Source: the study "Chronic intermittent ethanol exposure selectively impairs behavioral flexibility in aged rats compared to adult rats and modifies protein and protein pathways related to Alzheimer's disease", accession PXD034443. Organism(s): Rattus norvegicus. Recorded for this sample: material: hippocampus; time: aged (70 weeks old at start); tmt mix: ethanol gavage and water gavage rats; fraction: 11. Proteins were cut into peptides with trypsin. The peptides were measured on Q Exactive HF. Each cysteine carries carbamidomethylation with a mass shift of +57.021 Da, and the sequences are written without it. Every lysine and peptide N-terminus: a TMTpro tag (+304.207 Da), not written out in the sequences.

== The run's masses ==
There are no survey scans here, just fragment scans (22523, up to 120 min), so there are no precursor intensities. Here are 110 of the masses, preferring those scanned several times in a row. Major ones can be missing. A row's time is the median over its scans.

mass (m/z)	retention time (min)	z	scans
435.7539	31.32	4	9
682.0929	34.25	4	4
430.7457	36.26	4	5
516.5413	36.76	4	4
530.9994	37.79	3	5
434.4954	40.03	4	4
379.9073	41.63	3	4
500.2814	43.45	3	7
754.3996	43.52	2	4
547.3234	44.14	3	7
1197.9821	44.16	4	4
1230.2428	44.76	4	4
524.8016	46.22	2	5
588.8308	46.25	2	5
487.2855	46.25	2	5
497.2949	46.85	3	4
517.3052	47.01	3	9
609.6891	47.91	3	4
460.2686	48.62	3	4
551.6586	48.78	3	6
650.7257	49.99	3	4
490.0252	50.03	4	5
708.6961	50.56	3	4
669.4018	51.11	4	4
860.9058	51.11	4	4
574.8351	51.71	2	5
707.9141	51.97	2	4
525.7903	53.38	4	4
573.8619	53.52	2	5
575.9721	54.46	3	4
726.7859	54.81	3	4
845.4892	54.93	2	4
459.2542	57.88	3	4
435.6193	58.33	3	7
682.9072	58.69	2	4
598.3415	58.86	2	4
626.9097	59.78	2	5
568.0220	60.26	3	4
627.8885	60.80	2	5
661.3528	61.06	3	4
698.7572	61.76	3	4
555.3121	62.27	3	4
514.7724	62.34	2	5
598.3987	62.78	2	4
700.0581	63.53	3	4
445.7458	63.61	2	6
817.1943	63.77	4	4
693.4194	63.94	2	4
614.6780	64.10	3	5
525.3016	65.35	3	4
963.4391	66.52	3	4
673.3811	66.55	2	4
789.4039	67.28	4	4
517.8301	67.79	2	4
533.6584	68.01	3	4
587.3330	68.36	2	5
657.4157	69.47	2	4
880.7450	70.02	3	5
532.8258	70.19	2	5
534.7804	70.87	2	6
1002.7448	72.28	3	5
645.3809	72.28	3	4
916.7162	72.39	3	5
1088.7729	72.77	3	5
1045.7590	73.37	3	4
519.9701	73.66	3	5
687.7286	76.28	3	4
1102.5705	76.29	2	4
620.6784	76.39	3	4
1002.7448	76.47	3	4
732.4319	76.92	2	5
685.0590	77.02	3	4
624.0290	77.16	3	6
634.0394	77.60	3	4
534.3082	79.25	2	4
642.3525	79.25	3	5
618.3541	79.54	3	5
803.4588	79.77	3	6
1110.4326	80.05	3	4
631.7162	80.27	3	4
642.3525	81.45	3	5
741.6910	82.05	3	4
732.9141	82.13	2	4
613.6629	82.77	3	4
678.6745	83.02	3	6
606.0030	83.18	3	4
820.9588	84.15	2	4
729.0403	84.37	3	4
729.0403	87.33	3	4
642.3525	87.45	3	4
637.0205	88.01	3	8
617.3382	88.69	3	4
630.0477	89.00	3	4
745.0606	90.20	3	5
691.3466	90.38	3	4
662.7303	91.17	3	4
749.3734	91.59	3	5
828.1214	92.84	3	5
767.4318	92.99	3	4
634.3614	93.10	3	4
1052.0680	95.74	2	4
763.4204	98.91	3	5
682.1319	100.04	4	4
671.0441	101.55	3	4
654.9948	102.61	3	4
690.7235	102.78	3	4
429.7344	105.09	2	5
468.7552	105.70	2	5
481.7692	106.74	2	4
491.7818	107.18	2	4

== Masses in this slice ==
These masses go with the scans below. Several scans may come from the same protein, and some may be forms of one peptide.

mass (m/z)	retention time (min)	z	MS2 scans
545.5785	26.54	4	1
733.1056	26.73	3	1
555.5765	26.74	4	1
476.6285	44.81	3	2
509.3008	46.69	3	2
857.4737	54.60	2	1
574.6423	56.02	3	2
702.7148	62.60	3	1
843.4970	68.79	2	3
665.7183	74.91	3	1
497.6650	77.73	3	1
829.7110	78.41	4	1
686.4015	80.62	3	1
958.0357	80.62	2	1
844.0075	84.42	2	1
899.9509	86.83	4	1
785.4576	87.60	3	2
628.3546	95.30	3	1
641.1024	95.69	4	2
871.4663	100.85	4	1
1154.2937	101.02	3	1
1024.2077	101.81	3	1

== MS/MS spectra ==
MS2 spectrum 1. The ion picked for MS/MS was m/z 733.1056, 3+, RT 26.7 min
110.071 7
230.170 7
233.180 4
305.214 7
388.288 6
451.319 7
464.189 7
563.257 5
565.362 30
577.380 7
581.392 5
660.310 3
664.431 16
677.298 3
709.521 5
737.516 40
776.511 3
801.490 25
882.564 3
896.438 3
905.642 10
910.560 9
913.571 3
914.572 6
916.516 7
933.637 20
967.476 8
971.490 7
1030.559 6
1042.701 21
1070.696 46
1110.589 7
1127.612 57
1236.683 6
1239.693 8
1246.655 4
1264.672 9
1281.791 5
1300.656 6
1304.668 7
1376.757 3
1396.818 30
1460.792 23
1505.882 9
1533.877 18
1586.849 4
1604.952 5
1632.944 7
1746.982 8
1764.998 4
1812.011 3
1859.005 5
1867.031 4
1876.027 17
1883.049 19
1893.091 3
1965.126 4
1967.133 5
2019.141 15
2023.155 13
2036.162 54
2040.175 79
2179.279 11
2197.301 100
Possible identities:
#1 KPVHPNDHVNK 99%
Annotation: 110.071 is imm. H | 305.214 is intact tag | 451.319 is y1 | 464.189 is int(HPND) | 563.257 is int(PNDHV) | 565.362 is y2 | 660.310 is int(PVHPND) | 664.431 is y3 | 677.298 is int(PNDHVN) | 709.521 is a1 | 737.516 is b1 | 801.490 is y4 | 905.642 is a3 | 916.516 is y5 | 933.637 is b3 | 1030.559 is y6 | 1042.701 is a4 | 1070.696 is b4 | 1110.589 is y7-NH3 | 1127.612 is y7 | 1246.655 is y8-H2O | 1264.672 is y8 | 1281.791 is b6 | 1396.818 is b7 | 1460.792 is y10 | 1505.882 is a8 | 1533.877 is b8 | 1604.952 is a9 | 1632.944 is b9 | 1746.982 is b10 | 2197.301 is precursor

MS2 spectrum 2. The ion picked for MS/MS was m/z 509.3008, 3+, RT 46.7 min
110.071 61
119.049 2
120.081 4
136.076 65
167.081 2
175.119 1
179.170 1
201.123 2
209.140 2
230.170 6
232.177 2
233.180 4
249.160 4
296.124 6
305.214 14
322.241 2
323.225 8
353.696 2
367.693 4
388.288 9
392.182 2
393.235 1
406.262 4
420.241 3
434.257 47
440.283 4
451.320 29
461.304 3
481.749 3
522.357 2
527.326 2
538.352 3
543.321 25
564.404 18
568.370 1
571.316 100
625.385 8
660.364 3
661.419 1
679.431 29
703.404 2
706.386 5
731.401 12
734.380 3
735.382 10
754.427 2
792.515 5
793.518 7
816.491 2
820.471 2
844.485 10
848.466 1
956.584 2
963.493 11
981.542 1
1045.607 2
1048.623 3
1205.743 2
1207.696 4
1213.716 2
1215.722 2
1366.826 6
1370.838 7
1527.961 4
Possible identities:
#1 EHYIDLK 99%
Annotation: 110.071 is imm. H | 136.076 is imm. Y | 305.214 is intact tag | 367.693 is b3²⁺ | 392.182 is int(YID) | 406.262 is a1 | 434.257 is b1 | 451.320 is y1 | 481.749 is b5²⁺ | 543.321 is a2 | 564.404 is y2 | 571.316 is b2 | 661.419 is y3-H2O | 679.431 is y3 | 706.386 is a3 | 734.380 is b3 | 792.515 is y4

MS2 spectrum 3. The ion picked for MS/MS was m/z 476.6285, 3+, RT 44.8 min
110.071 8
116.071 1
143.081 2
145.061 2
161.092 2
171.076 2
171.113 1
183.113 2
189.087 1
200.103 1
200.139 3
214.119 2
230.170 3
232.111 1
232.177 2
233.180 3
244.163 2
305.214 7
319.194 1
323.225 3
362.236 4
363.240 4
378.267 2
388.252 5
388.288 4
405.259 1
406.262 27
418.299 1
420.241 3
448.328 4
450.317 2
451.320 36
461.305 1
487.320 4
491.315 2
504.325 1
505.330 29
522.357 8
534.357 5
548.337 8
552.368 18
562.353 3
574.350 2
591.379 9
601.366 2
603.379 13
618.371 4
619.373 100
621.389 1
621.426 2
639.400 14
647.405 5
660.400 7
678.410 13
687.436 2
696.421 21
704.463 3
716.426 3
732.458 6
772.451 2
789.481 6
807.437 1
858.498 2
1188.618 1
Possible identities:
#1 TVNIGSTK 99%
Annotation: 145.061 is int(GS) | 161.092 is int(ST-CO) | 171.076 is int(ST-H2O) | 171.113 is int(IG) | 189.087 is int(ST) | 214.119 is int(VN) | 305.214 is intact tag | 378.267 is a1 | 405.259 is y5²⁺ | 406.262 is b1 | 451.320 is y1 | 487.320 is b2-H2O | 505.330 is b2 | 534.357 is y2-H2O | 552.368 is y2 | 591.379 is a3 | 601.366 is b3-H2O | 619.373 is b3 | 621.389 is y3-H2O | 639.400 is y3 | 678.410 is y4-H2O | 696.421 is y4 | 704.463 is a4 | 732.458 is b4 | 772.451 is b5-NH3 | 789.481 is b5 | 858.498 is b6-H2O

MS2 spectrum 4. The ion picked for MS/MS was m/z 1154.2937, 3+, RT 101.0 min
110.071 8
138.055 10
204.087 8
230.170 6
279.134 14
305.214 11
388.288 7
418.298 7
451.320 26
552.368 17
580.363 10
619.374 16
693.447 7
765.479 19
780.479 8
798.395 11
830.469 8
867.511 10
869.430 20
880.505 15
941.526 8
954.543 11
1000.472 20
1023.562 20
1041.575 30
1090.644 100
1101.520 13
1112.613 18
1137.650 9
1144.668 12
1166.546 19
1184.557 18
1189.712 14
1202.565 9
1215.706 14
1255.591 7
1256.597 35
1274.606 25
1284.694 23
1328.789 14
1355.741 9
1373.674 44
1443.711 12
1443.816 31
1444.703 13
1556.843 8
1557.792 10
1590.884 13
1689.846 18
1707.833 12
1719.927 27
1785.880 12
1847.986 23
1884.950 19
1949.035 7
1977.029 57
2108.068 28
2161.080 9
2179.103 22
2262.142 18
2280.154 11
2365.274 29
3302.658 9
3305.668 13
Possible identities:
#1 YNTDAMTTAVALNNVQFLVPIDGGVTK 90%
Annotation: 305.214 is intact tag | 451.320 is y1 | 552.368 is y2 | 765.479 is y5 | 798.395 is b4 | 869.430 is b5 | 880.505 is y6 | 1000.472 is b6 | 1090.644 is y8 | 1101.520 is b7 | 1184.557 is b8-H2O | 1189.712 is y9 | 1202.565 is b8 | 1255.591 is b9-H2O | 1443.711 is b11 | 1444.703 is b11 iso1

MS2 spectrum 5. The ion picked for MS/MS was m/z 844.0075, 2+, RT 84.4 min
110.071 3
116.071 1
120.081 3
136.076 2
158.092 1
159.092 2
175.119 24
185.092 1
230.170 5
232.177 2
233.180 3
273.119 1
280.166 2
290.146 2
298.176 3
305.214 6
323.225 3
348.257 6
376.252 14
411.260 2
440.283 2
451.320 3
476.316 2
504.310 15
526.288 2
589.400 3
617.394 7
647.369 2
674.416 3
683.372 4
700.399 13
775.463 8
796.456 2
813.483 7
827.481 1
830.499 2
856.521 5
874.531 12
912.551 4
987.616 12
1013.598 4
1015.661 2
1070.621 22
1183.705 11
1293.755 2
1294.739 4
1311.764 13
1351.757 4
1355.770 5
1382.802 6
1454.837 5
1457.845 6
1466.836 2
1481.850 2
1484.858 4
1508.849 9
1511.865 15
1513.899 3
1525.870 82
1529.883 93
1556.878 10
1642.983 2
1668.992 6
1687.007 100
Possible identities:
#1 AQIGTVLPSLIDR 99%
Annotation: 158.092 is y1-NH3 | 175.119 is y1 | 273.119 is y2-NH3 | 280.166 is int(LPS-H2O) | 290.146 is y2 | 298.176 is int(LPS) | 305.214 is intact tag | 348.257 is a1 | 376.252 is b1 | 411.260 is int(TVLP) | 476.316 is a2 | 504.310 is b2 | 526.288 is int(PSLID) | 589.400 is a3 | 617.394 is b3 | 674.416 is b4 | 683.372 is y6-NH3 | 700.399 is y6 | 775.463 is b5 | 796.456 is y7-NH3 | 813.483 is y7 | 856.521 is b6-H2O | 874.531 is b6 | 912.551 is y8 | 987.616 is b7 | 1013.598 is y9 | 1070.621 is y10 | 1183.705 is y11 | 1293.755 is y12-H2O | 1294.739 is y12-NH3 | 1311.764 is y12 | 1687.007 is precursor

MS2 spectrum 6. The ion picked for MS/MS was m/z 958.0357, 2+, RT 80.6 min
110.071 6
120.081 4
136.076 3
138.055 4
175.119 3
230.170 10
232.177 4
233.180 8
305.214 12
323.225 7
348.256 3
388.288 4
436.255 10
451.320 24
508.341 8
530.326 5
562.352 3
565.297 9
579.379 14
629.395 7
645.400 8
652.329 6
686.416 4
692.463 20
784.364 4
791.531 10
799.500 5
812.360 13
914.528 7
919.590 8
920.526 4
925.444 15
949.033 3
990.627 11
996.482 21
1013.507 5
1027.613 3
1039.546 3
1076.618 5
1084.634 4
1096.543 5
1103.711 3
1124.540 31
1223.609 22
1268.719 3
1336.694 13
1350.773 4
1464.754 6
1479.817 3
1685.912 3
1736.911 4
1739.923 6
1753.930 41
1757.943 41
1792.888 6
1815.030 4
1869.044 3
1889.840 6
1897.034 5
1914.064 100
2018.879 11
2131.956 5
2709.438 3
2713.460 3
Possible identities:
#1 MESCLAQVLQK 99%
Annotation: 305.214 is intact tag | 436.255 is b1 | 451.320 is y1 | 562.352 is y2-NH3 | 565.297 is b2 | 579.379 is y2 | 652.329 is b3 | 692.463 is y3 | 784.364 is a4 | 791.531 is y4 | 812.360 is b4 | 919.590 is y5 | 925.444 is b5 | 949.033 is precursor-H2O²⁺ | 990.627 is y6 | 996.482 is b6 | 1096.543 is a7 | 1103.711 is y7 | 1124.540 is b7 | 1223.609 is b8 | 1336.694 is b9 | 1350.773 is y9 | 1464.754 is b10 | 1479.817 is y10

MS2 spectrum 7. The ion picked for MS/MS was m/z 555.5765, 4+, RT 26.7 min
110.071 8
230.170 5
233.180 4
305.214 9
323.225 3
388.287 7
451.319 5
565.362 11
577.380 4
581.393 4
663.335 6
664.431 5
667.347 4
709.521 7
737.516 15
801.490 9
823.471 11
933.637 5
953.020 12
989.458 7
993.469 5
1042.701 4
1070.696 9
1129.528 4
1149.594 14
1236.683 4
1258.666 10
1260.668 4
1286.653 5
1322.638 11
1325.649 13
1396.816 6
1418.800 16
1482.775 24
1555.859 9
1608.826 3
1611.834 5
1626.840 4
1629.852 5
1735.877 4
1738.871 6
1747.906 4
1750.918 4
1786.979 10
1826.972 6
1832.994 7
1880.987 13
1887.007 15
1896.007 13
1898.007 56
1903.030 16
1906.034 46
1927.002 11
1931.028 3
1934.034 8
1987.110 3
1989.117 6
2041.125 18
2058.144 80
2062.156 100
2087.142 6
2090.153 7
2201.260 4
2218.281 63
Against scan 1, the neutral mass is about 21.98 Da heavier. Recurring here: that scan's b1, b3, b4, y1, y2, y3 and y4. Moved by the same mass: scan 1's b7 to 1418.800, b8 to 1555.859, y7 to 1149.594, y8 to 1286.653, y10 to 1482.775.
Possible identities:
#1 KPVHPNDHVNK + a sodium ion in place of a proton (+21.982 Da) (site open) 90%
Annotation: 110.071 is imm. H | 305.214 is intact tag | 451.319 is y1 | 565.362 is y2 | 664.431 is y3 | 709.521 is a1 | 737.516 is b1 | 801.490 is y4 | 933.637 is b3 | 1042.701 is a4 | 1070.696 is b4 | 1149.594 is y7 | 1286.653 is y8 | 1418.800 is b7 | 1482.775 is y10 | 1555.859 is b8

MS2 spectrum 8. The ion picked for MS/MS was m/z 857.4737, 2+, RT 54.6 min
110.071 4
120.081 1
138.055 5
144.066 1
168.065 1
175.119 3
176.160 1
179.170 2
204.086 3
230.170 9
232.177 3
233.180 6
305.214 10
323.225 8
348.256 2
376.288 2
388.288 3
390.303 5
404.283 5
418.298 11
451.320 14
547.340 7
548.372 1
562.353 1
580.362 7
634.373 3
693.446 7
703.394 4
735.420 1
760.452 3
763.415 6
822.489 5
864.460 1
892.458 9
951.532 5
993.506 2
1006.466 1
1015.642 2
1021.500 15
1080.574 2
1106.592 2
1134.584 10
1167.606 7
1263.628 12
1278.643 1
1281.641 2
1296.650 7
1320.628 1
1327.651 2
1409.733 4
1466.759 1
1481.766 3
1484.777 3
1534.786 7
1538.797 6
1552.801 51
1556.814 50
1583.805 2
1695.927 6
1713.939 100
Possible identities:
#1 LESEEELEK 99%
Annotation: 305.214 is intact tag | 390.303 is a1 | 418.298 is b1 | 451.320 is y1 | 547.340 is b2 | 562.353 is y2-H2O | 580.362 is y2 | 634.373 is b3 | 693.446 is y3 | 735.420 is a4 | 763.415 is b4 | 822.489 is y4 | 864.460 is a5 | 892.458 is b5 | 951.532 is y5 | 993.506 is a6 | 1021.500 is b6 | 1080.574 is y6 | 1106.592 is a7 | 1134.584 is b7 | 1167.606 is y7 | 1263.628 is b8 | 1278.643 is y8-H2O | 1296.650 is y8 | 1713.939 is precursor

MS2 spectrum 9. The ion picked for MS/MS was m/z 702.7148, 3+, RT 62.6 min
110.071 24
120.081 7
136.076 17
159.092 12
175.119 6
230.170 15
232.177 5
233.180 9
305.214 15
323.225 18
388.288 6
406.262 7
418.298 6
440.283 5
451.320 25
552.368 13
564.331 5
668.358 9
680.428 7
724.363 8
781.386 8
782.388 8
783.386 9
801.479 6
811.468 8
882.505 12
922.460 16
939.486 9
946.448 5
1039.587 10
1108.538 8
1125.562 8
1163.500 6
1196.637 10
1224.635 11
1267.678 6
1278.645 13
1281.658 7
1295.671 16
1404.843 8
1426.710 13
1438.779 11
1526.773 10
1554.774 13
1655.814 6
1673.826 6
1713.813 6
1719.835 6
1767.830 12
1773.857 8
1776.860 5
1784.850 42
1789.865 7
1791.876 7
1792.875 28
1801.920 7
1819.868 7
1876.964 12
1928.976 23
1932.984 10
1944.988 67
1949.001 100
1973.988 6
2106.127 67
Possible identities: unidentified

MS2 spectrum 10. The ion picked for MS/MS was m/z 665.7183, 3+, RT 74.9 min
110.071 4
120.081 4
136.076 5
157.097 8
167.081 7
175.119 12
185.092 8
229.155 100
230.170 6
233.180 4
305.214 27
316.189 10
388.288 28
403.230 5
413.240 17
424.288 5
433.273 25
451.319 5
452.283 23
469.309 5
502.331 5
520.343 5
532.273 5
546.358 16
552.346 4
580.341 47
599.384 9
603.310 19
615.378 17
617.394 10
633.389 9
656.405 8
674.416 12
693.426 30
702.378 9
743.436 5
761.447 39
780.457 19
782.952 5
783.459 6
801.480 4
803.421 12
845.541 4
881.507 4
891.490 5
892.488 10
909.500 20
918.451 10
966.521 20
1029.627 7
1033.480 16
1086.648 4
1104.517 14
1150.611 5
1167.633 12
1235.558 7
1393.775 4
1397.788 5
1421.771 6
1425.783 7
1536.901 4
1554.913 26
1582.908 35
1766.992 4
Possible identities:
#1 FQLSEGPSKPSPL 99%
Annotation: 120.081 is imm. F | 157.097 is int(PS-CO) | 167.081 is int(PS-H2O) | 185.092 is int(PS) | 229.155 is y2 | 305.214 is intact tag | 316.189 is y3 | 413.240 is y4 | 424.288 is a1 | 452.283 is b1 | 502.331 is int(SK-H2O) | 520.343 is int(SK) | 552.346 is a2 | 580.341 is b2 | 599.384 is int(PSK-H2O) | 617.394 is int(PSK) | 674.416 is int(GPSK) | 693.426 is b3 | 780.457 is b4 | 782.952 is b9-H2O²⁺ | 783.459 is b9-H2O²⁺ iso1 | 801.480 is int(PSKPS) | 845.541 is y5 | 881.507 is a5 | 891.490 is b5-H2O | 909.500 is b5 | 966.521 is b6 | 1029.627 is y7 | 1086.648 is y8 | 1150.611 is b8 | 1397.788 is y11-H2O | 1554.913 is a9 | 1582.908 is b9 | 1766.992 is b11

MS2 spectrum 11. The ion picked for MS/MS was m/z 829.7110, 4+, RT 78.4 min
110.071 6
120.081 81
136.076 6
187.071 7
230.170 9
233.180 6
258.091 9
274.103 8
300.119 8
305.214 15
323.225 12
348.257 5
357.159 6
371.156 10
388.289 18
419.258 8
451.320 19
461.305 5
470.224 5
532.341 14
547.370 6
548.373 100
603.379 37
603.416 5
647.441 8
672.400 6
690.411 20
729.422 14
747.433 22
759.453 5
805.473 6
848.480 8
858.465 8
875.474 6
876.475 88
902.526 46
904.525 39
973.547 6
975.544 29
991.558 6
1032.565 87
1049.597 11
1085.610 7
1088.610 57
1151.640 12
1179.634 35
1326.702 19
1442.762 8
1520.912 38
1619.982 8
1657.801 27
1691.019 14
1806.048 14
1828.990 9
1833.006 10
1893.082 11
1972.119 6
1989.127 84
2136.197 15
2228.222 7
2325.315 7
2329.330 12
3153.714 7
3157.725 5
Possible identities:
#1 NLASGEVGFFPSDAVKPSPCVPK 99%
Annotation: 120.081 is imm. F | 187.071 is int(GE) | 258.091 is int(PC) | 274.103 is int(SGE) | 300.119 is int(PSD) | 305.214 is intact tag | 357.159 is int(PCV) | 371.156 is int(PSDA) | 419.258 is b1 | 451.320 is y1 | 470.224 is int(PSDAV) | 532.341 is b2 | 548.373 is y2 | 603.379 is b3 | 603.416 is int(AVK) | 647.441 is y3 | 672.400 is b4-H2O | 690.411 is b4 | 729.422 is b5-H2O | 747.433 is b5 | 848.480 is a6 | 858.465 is b6-H2O | 876.475 is b6 | 902.526 is int(PSDAVK) | 904.525 is y5 | 973.547 is y6-H2O | 975.544 is b7 | 991.558 is y6 | 1032.565 is b8 | 1088.610 is y7 | 1151.640 is a9 | 1179.634 is b9 | 1326.702 is b10 | 1520.912 is y8 | 1619.982 is y9 | 1691.019 is y10 | 1806.048 is y11 | 1893.082 is y12 | 1972.119 is y13-H2O | 2228.222 is b16

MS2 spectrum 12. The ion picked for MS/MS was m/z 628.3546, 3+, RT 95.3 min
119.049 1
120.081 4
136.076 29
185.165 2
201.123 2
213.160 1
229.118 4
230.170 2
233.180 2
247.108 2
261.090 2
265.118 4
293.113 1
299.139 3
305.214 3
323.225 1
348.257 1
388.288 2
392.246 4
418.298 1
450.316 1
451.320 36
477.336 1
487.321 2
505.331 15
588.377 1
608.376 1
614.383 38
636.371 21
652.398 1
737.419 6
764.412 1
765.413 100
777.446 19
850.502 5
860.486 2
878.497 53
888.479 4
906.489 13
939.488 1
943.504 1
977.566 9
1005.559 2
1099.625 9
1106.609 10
Possible identities:
#1 SLMELVEYYK 99%
Annotation: 136.076 is imm. Y | 185.165 is int(LV-CO) | 201.123 is int(VE-CO) | 213.160 is int(LV) | 229.118 is int(VE) | 261.090 is int(ME) | 265.118 is int(EY-CO) | 293.113 is int(EY) | 305.214 is intact tag | 392.246 is b1 | 451.320 is y1 | 477.336 is a2 | 487.321 is b2-H2O | 505.331 is b2 | 608.376 is a3 | 614.383 is y2 | 636.371 is b3 | 737.419 is a4 | 765.413 is b4 | 777.446 is y3 | 850.502 is a5 | 860.486 is b5-H2O | 878.497 is b5 | 888.479 is y4-H2O | 906.489 is y4 | 977.566 is b6 | 1005.559 is y5 | 1106.609 is b7

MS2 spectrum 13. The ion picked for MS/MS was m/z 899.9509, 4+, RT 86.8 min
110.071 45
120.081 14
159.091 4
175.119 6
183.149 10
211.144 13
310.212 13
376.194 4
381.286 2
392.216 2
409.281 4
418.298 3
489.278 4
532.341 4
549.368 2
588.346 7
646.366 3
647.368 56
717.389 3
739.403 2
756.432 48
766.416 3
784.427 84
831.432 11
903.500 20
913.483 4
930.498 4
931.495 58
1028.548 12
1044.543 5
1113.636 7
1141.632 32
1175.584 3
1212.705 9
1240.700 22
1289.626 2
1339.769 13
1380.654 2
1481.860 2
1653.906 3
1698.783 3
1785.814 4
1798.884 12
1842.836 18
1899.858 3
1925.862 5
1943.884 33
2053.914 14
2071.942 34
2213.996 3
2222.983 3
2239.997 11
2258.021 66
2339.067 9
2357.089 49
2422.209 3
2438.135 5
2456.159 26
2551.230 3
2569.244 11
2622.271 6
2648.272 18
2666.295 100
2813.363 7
Possible identities: unknown

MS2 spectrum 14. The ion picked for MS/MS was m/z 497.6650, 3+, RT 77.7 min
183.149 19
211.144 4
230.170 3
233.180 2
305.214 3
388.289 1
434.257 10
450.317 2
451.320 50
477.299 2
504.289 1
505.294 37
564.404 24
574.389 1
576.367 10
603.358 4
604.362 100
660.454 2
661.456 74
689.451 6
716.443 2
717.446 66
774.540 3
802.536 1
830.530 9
Possible identities:
#1 EAVILPIK 99%
Annotation: 183.149 is int(LP-CO) | 211.144 is int(LP) | 305.214 is intact tag | 434.257 is b1 | 451.320 is y1 | 477.299 is a2 | 505.294 is b2 | 564.404 is y2 | 576.367 is a3 | 604.362 is b3 | 661.456 is y3 | 689.451 is a4 | 717.446 is b4 | 774.540 is y4 | 802.536 is a5 | 830.530 is b5

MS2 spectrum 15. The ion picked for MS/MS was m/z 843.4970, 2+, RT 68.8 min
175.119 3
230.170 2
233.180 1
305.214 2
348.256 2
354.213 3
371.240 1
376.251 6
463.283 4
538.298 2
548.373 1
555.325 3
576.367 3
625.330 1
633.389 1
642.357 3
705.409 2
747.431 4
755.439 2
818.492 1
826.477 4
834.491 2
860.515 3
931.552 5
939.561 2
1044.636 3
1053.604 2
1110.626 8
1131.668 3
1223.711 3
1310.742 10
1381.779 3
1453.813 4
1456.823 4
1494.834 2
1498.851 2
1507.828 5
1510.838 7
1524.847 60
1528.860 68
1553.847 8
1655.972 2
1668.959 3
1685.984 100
Possible identities:
#1 ASIGNIALSPSPVR 99%
Annotation: 175.119 is y1 | 305.214 is intact tag | 348.256 is a1 | 354.213 is y3-NH3 | 371.240 is y3 | 376.251 is b1 | 463.283 is b2 | 538.298 is y5-NH3 | 548.373 is a3 | 555.325 is y5 | 576.367 is b3 | 625.330 is y6-NH3 | 633.389 is b4 | 642.357 is y6 | 747.431 is b5 | 755.439 is y7 | 826.477 is y8 | 834.491 is precursor-H2O²⁺ | 860.515 is b6 | 931.552 is b7 | 939.561 is y9 | 1044.636 is b8 | 1053.604 is y10 | 1110.626 is y11 | 1131.668 is b9 | 1223.711 is y12 | 1310.742 is y13 | 1494.834 is b13-NH3 | 1685.984 is precursor

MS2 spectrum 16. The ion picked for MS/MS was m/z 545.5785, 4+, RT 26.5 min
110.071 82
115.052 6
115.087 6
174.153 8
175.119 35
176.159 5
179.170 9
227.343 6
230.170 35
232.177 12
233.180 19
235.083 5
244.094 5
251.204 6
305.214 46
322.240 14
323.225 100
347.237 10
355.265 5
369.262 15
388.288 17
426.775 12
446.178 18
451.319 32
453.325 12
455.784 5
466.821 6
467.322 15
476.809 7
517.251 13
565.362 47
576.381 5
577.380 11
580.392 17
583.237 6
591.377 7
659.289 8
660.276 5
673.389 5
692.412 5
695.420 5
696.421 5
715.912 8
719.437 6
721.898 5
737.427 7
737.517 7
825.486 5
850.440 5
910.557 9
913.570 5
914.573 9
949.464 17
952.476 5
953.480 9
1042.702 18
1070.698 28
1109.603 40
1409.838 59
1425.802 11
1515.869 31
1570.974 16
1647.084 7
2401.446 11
Against scan 1, the neutral mass is about 18.01 Da lighter. Shared peaks include that scan's b1, b4, y1 and y2. Moved by the same mass: scan 1's b8 to 1515.869, y7 to 1109.603.
Possible identities:
#1 KPVHPND[-18.0106]HVNK 85%
Annotation: 110.071 is imm. H | 305.214 is intact tag | 369.262 is b1²⁺ | 446.178 is int(HPND[-18.0106]) | 451.319 is y1 | 467.322 is b3²⁺ | 565.362 is y2 | 659.289 is int(PND[-18.0106]HVN) | 721.898 is y10²⁺ | 737.517 is b1 | 1042.702 is a4 | 1070.698 is b4 | 1109.603 is y7 | 1515.869 is b8

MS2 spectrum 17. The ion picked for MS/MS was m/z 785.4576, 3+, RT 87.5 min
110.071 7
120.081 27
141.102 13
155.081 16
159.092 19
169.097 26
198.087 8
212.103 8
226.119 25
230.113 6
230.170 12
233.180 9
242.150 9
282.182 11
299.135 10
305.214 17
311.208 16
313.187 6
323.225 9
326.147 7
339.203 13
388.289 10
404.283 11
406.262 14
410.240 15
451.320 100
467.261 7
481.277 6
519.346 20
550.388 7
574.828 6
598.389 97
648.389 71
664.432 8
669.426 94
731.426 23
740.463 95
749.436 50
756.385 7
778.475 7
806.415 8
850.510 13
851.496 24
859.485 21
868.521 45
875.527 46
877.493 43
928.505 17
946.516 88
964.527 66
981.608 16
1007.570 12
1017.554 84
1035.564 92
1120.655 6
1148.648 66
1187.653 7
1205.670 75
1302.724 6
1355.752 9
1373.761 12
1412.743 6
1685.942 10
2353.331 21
Possible identities:
#1 TLETQSALGPALQAAFK 99%
Annotation: 120.081 is imm. F | 141.102 is int(PA-CO) | 155.081 is int(GP) | 169.097 is int(PA) | 212.103 is int(TQ-H2O) | 226.119 is int(GPA) | 230.113 is int(TQ) | 242.150 is int(LQ) | 282.182 is int(PAL) | 305.214 is intact tag | 313.187 is int(ALQ) | 339.203 is int(ALGP) | 406.262 is b1 | 410.240 is int(PALQ) | 451.320 is y1 | 481.277 is int(PALQA) | 519.346 is b2 | 598.389 is y2 | 648.389 is b3 | 669.426 is y3 | 731.426 is b4-H2O | 740.463 is y4 | 749.436 is b4 | 851.496 is y5-NH3 | 859.485 is b5-H2O | 868.521 is y5 | 877.493 is b5 | 946.516 is b6-H2O | 964.527 is b6 | 981.608 is y6 | 1007.570 is a7 | 1017.554 is b7-H2O | 1035.564 is b7 | 1120.655 is a8 | 1148.648 is b8 | 1187.653 is b9-H2O | 1205.670 is b9 | 1302.724 is b10 | 1355.752 is b11-H2O | 1373.761 is b11 | 1685.942 is b14

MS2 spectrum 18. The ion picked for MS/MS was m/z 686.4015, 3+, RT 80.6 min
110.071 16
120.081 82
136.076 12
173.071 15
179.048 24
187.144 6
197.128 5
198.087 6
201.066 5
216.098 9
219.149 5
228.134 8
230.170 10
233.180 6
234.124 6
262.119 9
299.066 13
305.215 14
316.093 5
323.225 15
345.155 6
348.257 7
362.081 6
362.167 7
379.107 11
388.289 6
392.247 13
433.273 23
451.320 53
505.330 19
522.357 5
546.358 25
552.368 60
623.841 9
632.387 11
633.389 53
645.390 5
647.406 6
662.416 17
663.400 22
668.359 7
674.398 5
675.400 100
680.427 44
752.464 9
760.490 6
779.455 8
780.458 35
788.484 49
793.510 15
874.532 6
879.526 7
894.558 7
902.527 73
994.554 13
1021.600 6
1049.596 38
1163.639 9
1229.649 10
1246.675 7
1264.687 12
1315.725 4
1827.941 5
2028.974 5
Possible identities:
#1 QLEINFNTLQTK 99%
Annotation: 120.081 is imm. F | 198.087 is int(NT-H2O) | 216.098 is int(NT) | 228.134 is int(IN) | 234.124 is int(NF-CO) | 262.119 is int(NF) | 305.215 is intact tag | 433.273 is b1 | 451.320 is y1 | 546.358 is b2 | 552.368 is y2 | 647.406 is a3 | 662.416 is y3-H2O | 663.400 is y3-NH3 | 675.400 is b3 | 680.427 is y3 | 760.490 is a4 | 788.484 is b4 | 793.510 is y4 | 874.532 is a5 | 894.558 is y5 | 902.527 is b5 | 1021.600 is a6 | 1049.596 is b6 | 1163.639 is b7 | 1246.675 is b8-H2O | 1264.687 is b8

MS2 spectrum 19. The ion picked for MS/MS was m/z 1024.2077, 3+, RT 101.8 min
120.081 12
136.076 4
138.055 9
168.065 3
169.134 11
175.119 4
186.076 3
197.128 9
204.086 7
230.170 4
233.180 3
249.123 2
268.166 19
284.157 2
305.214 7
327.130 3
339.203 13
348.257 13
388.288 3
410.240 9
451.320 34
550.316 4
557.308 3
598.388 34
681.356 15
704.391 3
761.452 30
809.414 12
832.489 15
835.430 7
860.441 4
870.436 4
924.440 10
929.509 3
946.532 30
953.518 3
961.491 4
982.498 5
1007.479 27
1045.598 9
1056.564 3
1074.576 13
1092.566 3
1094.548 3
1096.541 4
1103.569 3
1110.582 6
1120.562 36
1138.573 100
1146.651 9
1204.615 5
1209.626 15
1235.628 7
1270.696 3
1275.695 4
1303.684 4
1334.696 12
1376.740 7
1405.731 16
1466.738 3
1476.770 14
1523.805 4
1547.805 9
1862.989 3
Possible identities:
#1 TM[+15.9949]GAQDTLPVAAAFTETVNAYFK 99%
Annotation: 120.081 is imm. F | 136.076 is imm. Y | 169.134 is int(PV-CO) | 197.128 is int(PV) | 249.123 is int(FT) | 268.166 is int(PVA) | 305.214 is intact tag | 339.203 is int(PVAA) | 410.240 is int(PVAAA) | 451.320 is y1 | 557.308 is int(PVAAAF) | 598.388 is y2 | 681.356 is b4 | 761.452 is y3 | 809.414 is b5 | 832.489 is y4 | 860.441 is y13-NH3²⁺ | 924.440 is b6 | 929.509 is y5-NH3 | 946.532 is y5 | 961.491 is b7-CH4SO | 1007.479 is b7-H2O | 1045.598 is y6 | 1074.576 is b8-CH4SO | 1110.582 is a8 | 1120.562 is b8-H2O | 1138.573 is b8 | 1146.651 is y7 | 1235.628 is b9 | 1270.696 is b10-CH4SO | 1275.695 is y8 | 1334.696 is b10 | 1376.740 is y9 | 1405.731 is b11 | 1476.770 is b12 | 1523.805 is y10 | 1547.805 is b13

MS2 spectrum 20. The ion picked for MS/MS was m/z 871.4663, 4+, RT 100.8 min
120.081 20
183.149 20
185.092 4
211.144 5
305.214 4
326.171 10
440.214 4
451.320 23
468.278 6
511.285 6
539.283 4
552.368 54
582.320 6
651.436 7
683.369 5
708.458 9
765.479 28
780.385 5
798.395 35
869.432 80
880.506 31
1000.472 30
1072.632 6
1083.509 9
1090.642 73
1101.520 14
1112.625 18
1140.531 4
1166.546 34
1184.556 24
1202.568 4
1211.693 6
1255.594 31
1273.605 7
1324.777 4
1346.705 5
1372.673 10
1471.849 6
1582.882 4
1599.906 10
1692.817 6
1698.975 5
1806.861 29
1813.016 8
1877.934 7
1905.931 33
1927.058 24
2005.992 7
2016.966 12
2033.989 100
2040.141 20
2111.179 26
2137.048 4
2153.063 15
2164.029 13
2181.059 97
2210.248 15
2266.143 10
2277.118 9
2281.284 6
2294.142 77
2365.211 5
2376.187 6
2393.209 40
Possible identities: not identified

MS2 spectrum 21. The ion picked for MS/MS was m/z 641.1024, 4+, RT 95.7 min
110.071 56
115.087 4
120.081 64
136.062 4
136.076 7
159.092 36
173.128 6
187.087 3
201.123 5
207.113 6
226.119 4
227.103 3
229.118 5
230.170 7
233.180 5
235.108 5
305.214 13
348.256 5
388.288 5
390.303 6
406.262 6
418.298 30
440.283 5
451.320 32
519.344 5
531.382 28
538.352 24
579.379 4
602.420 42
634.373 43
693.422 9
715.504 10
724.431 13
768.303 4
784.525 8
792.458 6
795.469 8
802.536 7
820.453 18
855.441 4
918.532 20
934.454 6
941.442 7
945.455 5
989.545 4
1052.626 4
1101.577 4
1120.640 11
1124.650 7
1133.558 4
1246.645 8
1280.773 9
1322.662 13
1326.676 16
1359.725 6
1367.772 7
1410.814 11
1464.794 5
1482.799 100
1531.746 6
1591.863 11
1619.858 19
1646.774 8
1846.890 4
Possible identities: unassigned

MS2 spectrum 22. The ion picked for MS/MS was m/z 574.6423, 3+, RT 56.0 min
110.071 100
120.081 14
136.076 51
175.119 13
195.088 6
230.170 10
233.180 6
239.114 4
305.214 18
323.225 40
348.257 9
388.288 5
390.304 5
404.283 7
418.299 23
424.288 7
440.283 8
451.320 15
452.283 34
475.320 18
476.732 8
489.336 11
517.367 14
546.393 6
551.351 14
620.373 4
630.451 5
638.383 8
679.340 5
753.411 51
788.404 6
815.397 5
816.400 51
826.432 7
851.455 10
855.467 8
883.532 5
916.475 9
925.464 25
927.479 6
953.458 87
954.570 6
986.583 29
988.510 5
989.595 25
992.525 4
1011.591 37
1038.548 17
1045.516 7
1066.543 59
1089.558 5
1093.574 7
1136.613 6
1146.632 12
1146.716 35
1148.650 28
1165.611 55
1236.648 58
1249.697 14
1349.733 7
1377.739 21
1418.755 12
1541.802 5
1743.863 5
Possible identities: not identified

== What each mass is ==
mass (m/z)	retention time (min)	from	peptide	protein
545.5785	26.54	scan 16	KPVHPND[-18.0106]HVNK	Fh
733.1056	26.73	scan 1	KPVHPNDHVNK	Fh
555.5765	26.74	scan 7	KPVHPNDHVNK + a sodium ion in place of a proton (+21.982 Da) (site open)	Fh
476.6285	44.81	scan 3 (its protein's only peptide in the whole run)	TVNIGSTK	Sema7a (rests on one peptide)
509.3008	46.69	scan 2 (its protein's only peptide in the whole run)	EHYIDLK	Nme1 (rests on one peptide)
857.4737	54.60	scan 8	LESEEELEK	Mtx1
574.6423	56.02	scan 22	unassigned	-
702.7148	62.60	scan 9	unassigned	-
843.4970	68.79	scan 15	ASIGNIALSPSPVR	Sgip1
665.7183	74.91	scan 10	FQLSEGPSKPSPL	Sgip1
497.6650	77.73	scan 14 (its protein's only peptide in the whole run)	EAVILPIK	Vps4a (rests on one peptide)
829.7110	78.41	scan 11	NLASGEVGFFPSDAVKPSPCVPK	Vav3
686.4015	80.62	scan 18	QLEINFNTLQTK	Actn1 (or a close relative)
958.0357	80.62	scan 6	MESCLAQVLQK	Clasp1
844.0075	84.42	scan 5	AQIGTVLPSLIDR	Clasp1
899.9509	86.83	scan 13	unassigned	-
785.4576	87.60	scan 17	TLETQSALGPALQAAFK	Sec24a
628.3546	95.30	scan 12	SLMELVEYYK	Vav3
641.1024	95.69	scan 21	unassigned	-
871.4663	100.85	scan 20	unassigned	-
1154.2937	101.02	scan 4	YNTDAMTTAVALNNVQFLVPIDGGVTK	Sgip1
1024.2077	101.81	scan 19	TM[+15.9949]GAQDTLPVAAAFTETVNAYFK	Sgip1

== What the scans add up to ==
- Scans 4, 10, 15 and 19: 4 peptides of SH3-containing GRB2-like protein 3-interacting protein 1 (Sgip1, P0DJJ3). These scans cover residues 141-154, 552-574, 708-734 and 774-786 of its 827 residues.
- Scans 5 and 6: 2 peptides of Cytoplasmic linker associated protein 1 (Clasp1, F1LNQ9). These scans cover residues 5-15 and 87-99 of its 1578 residues.
- Scans 11 and 12: 2 peptides of Vav guanine nucleotide exchange factor 3 (Vav3, F1LWB1). These scans cover residues 641-663 and 738-747 of its 875 residues.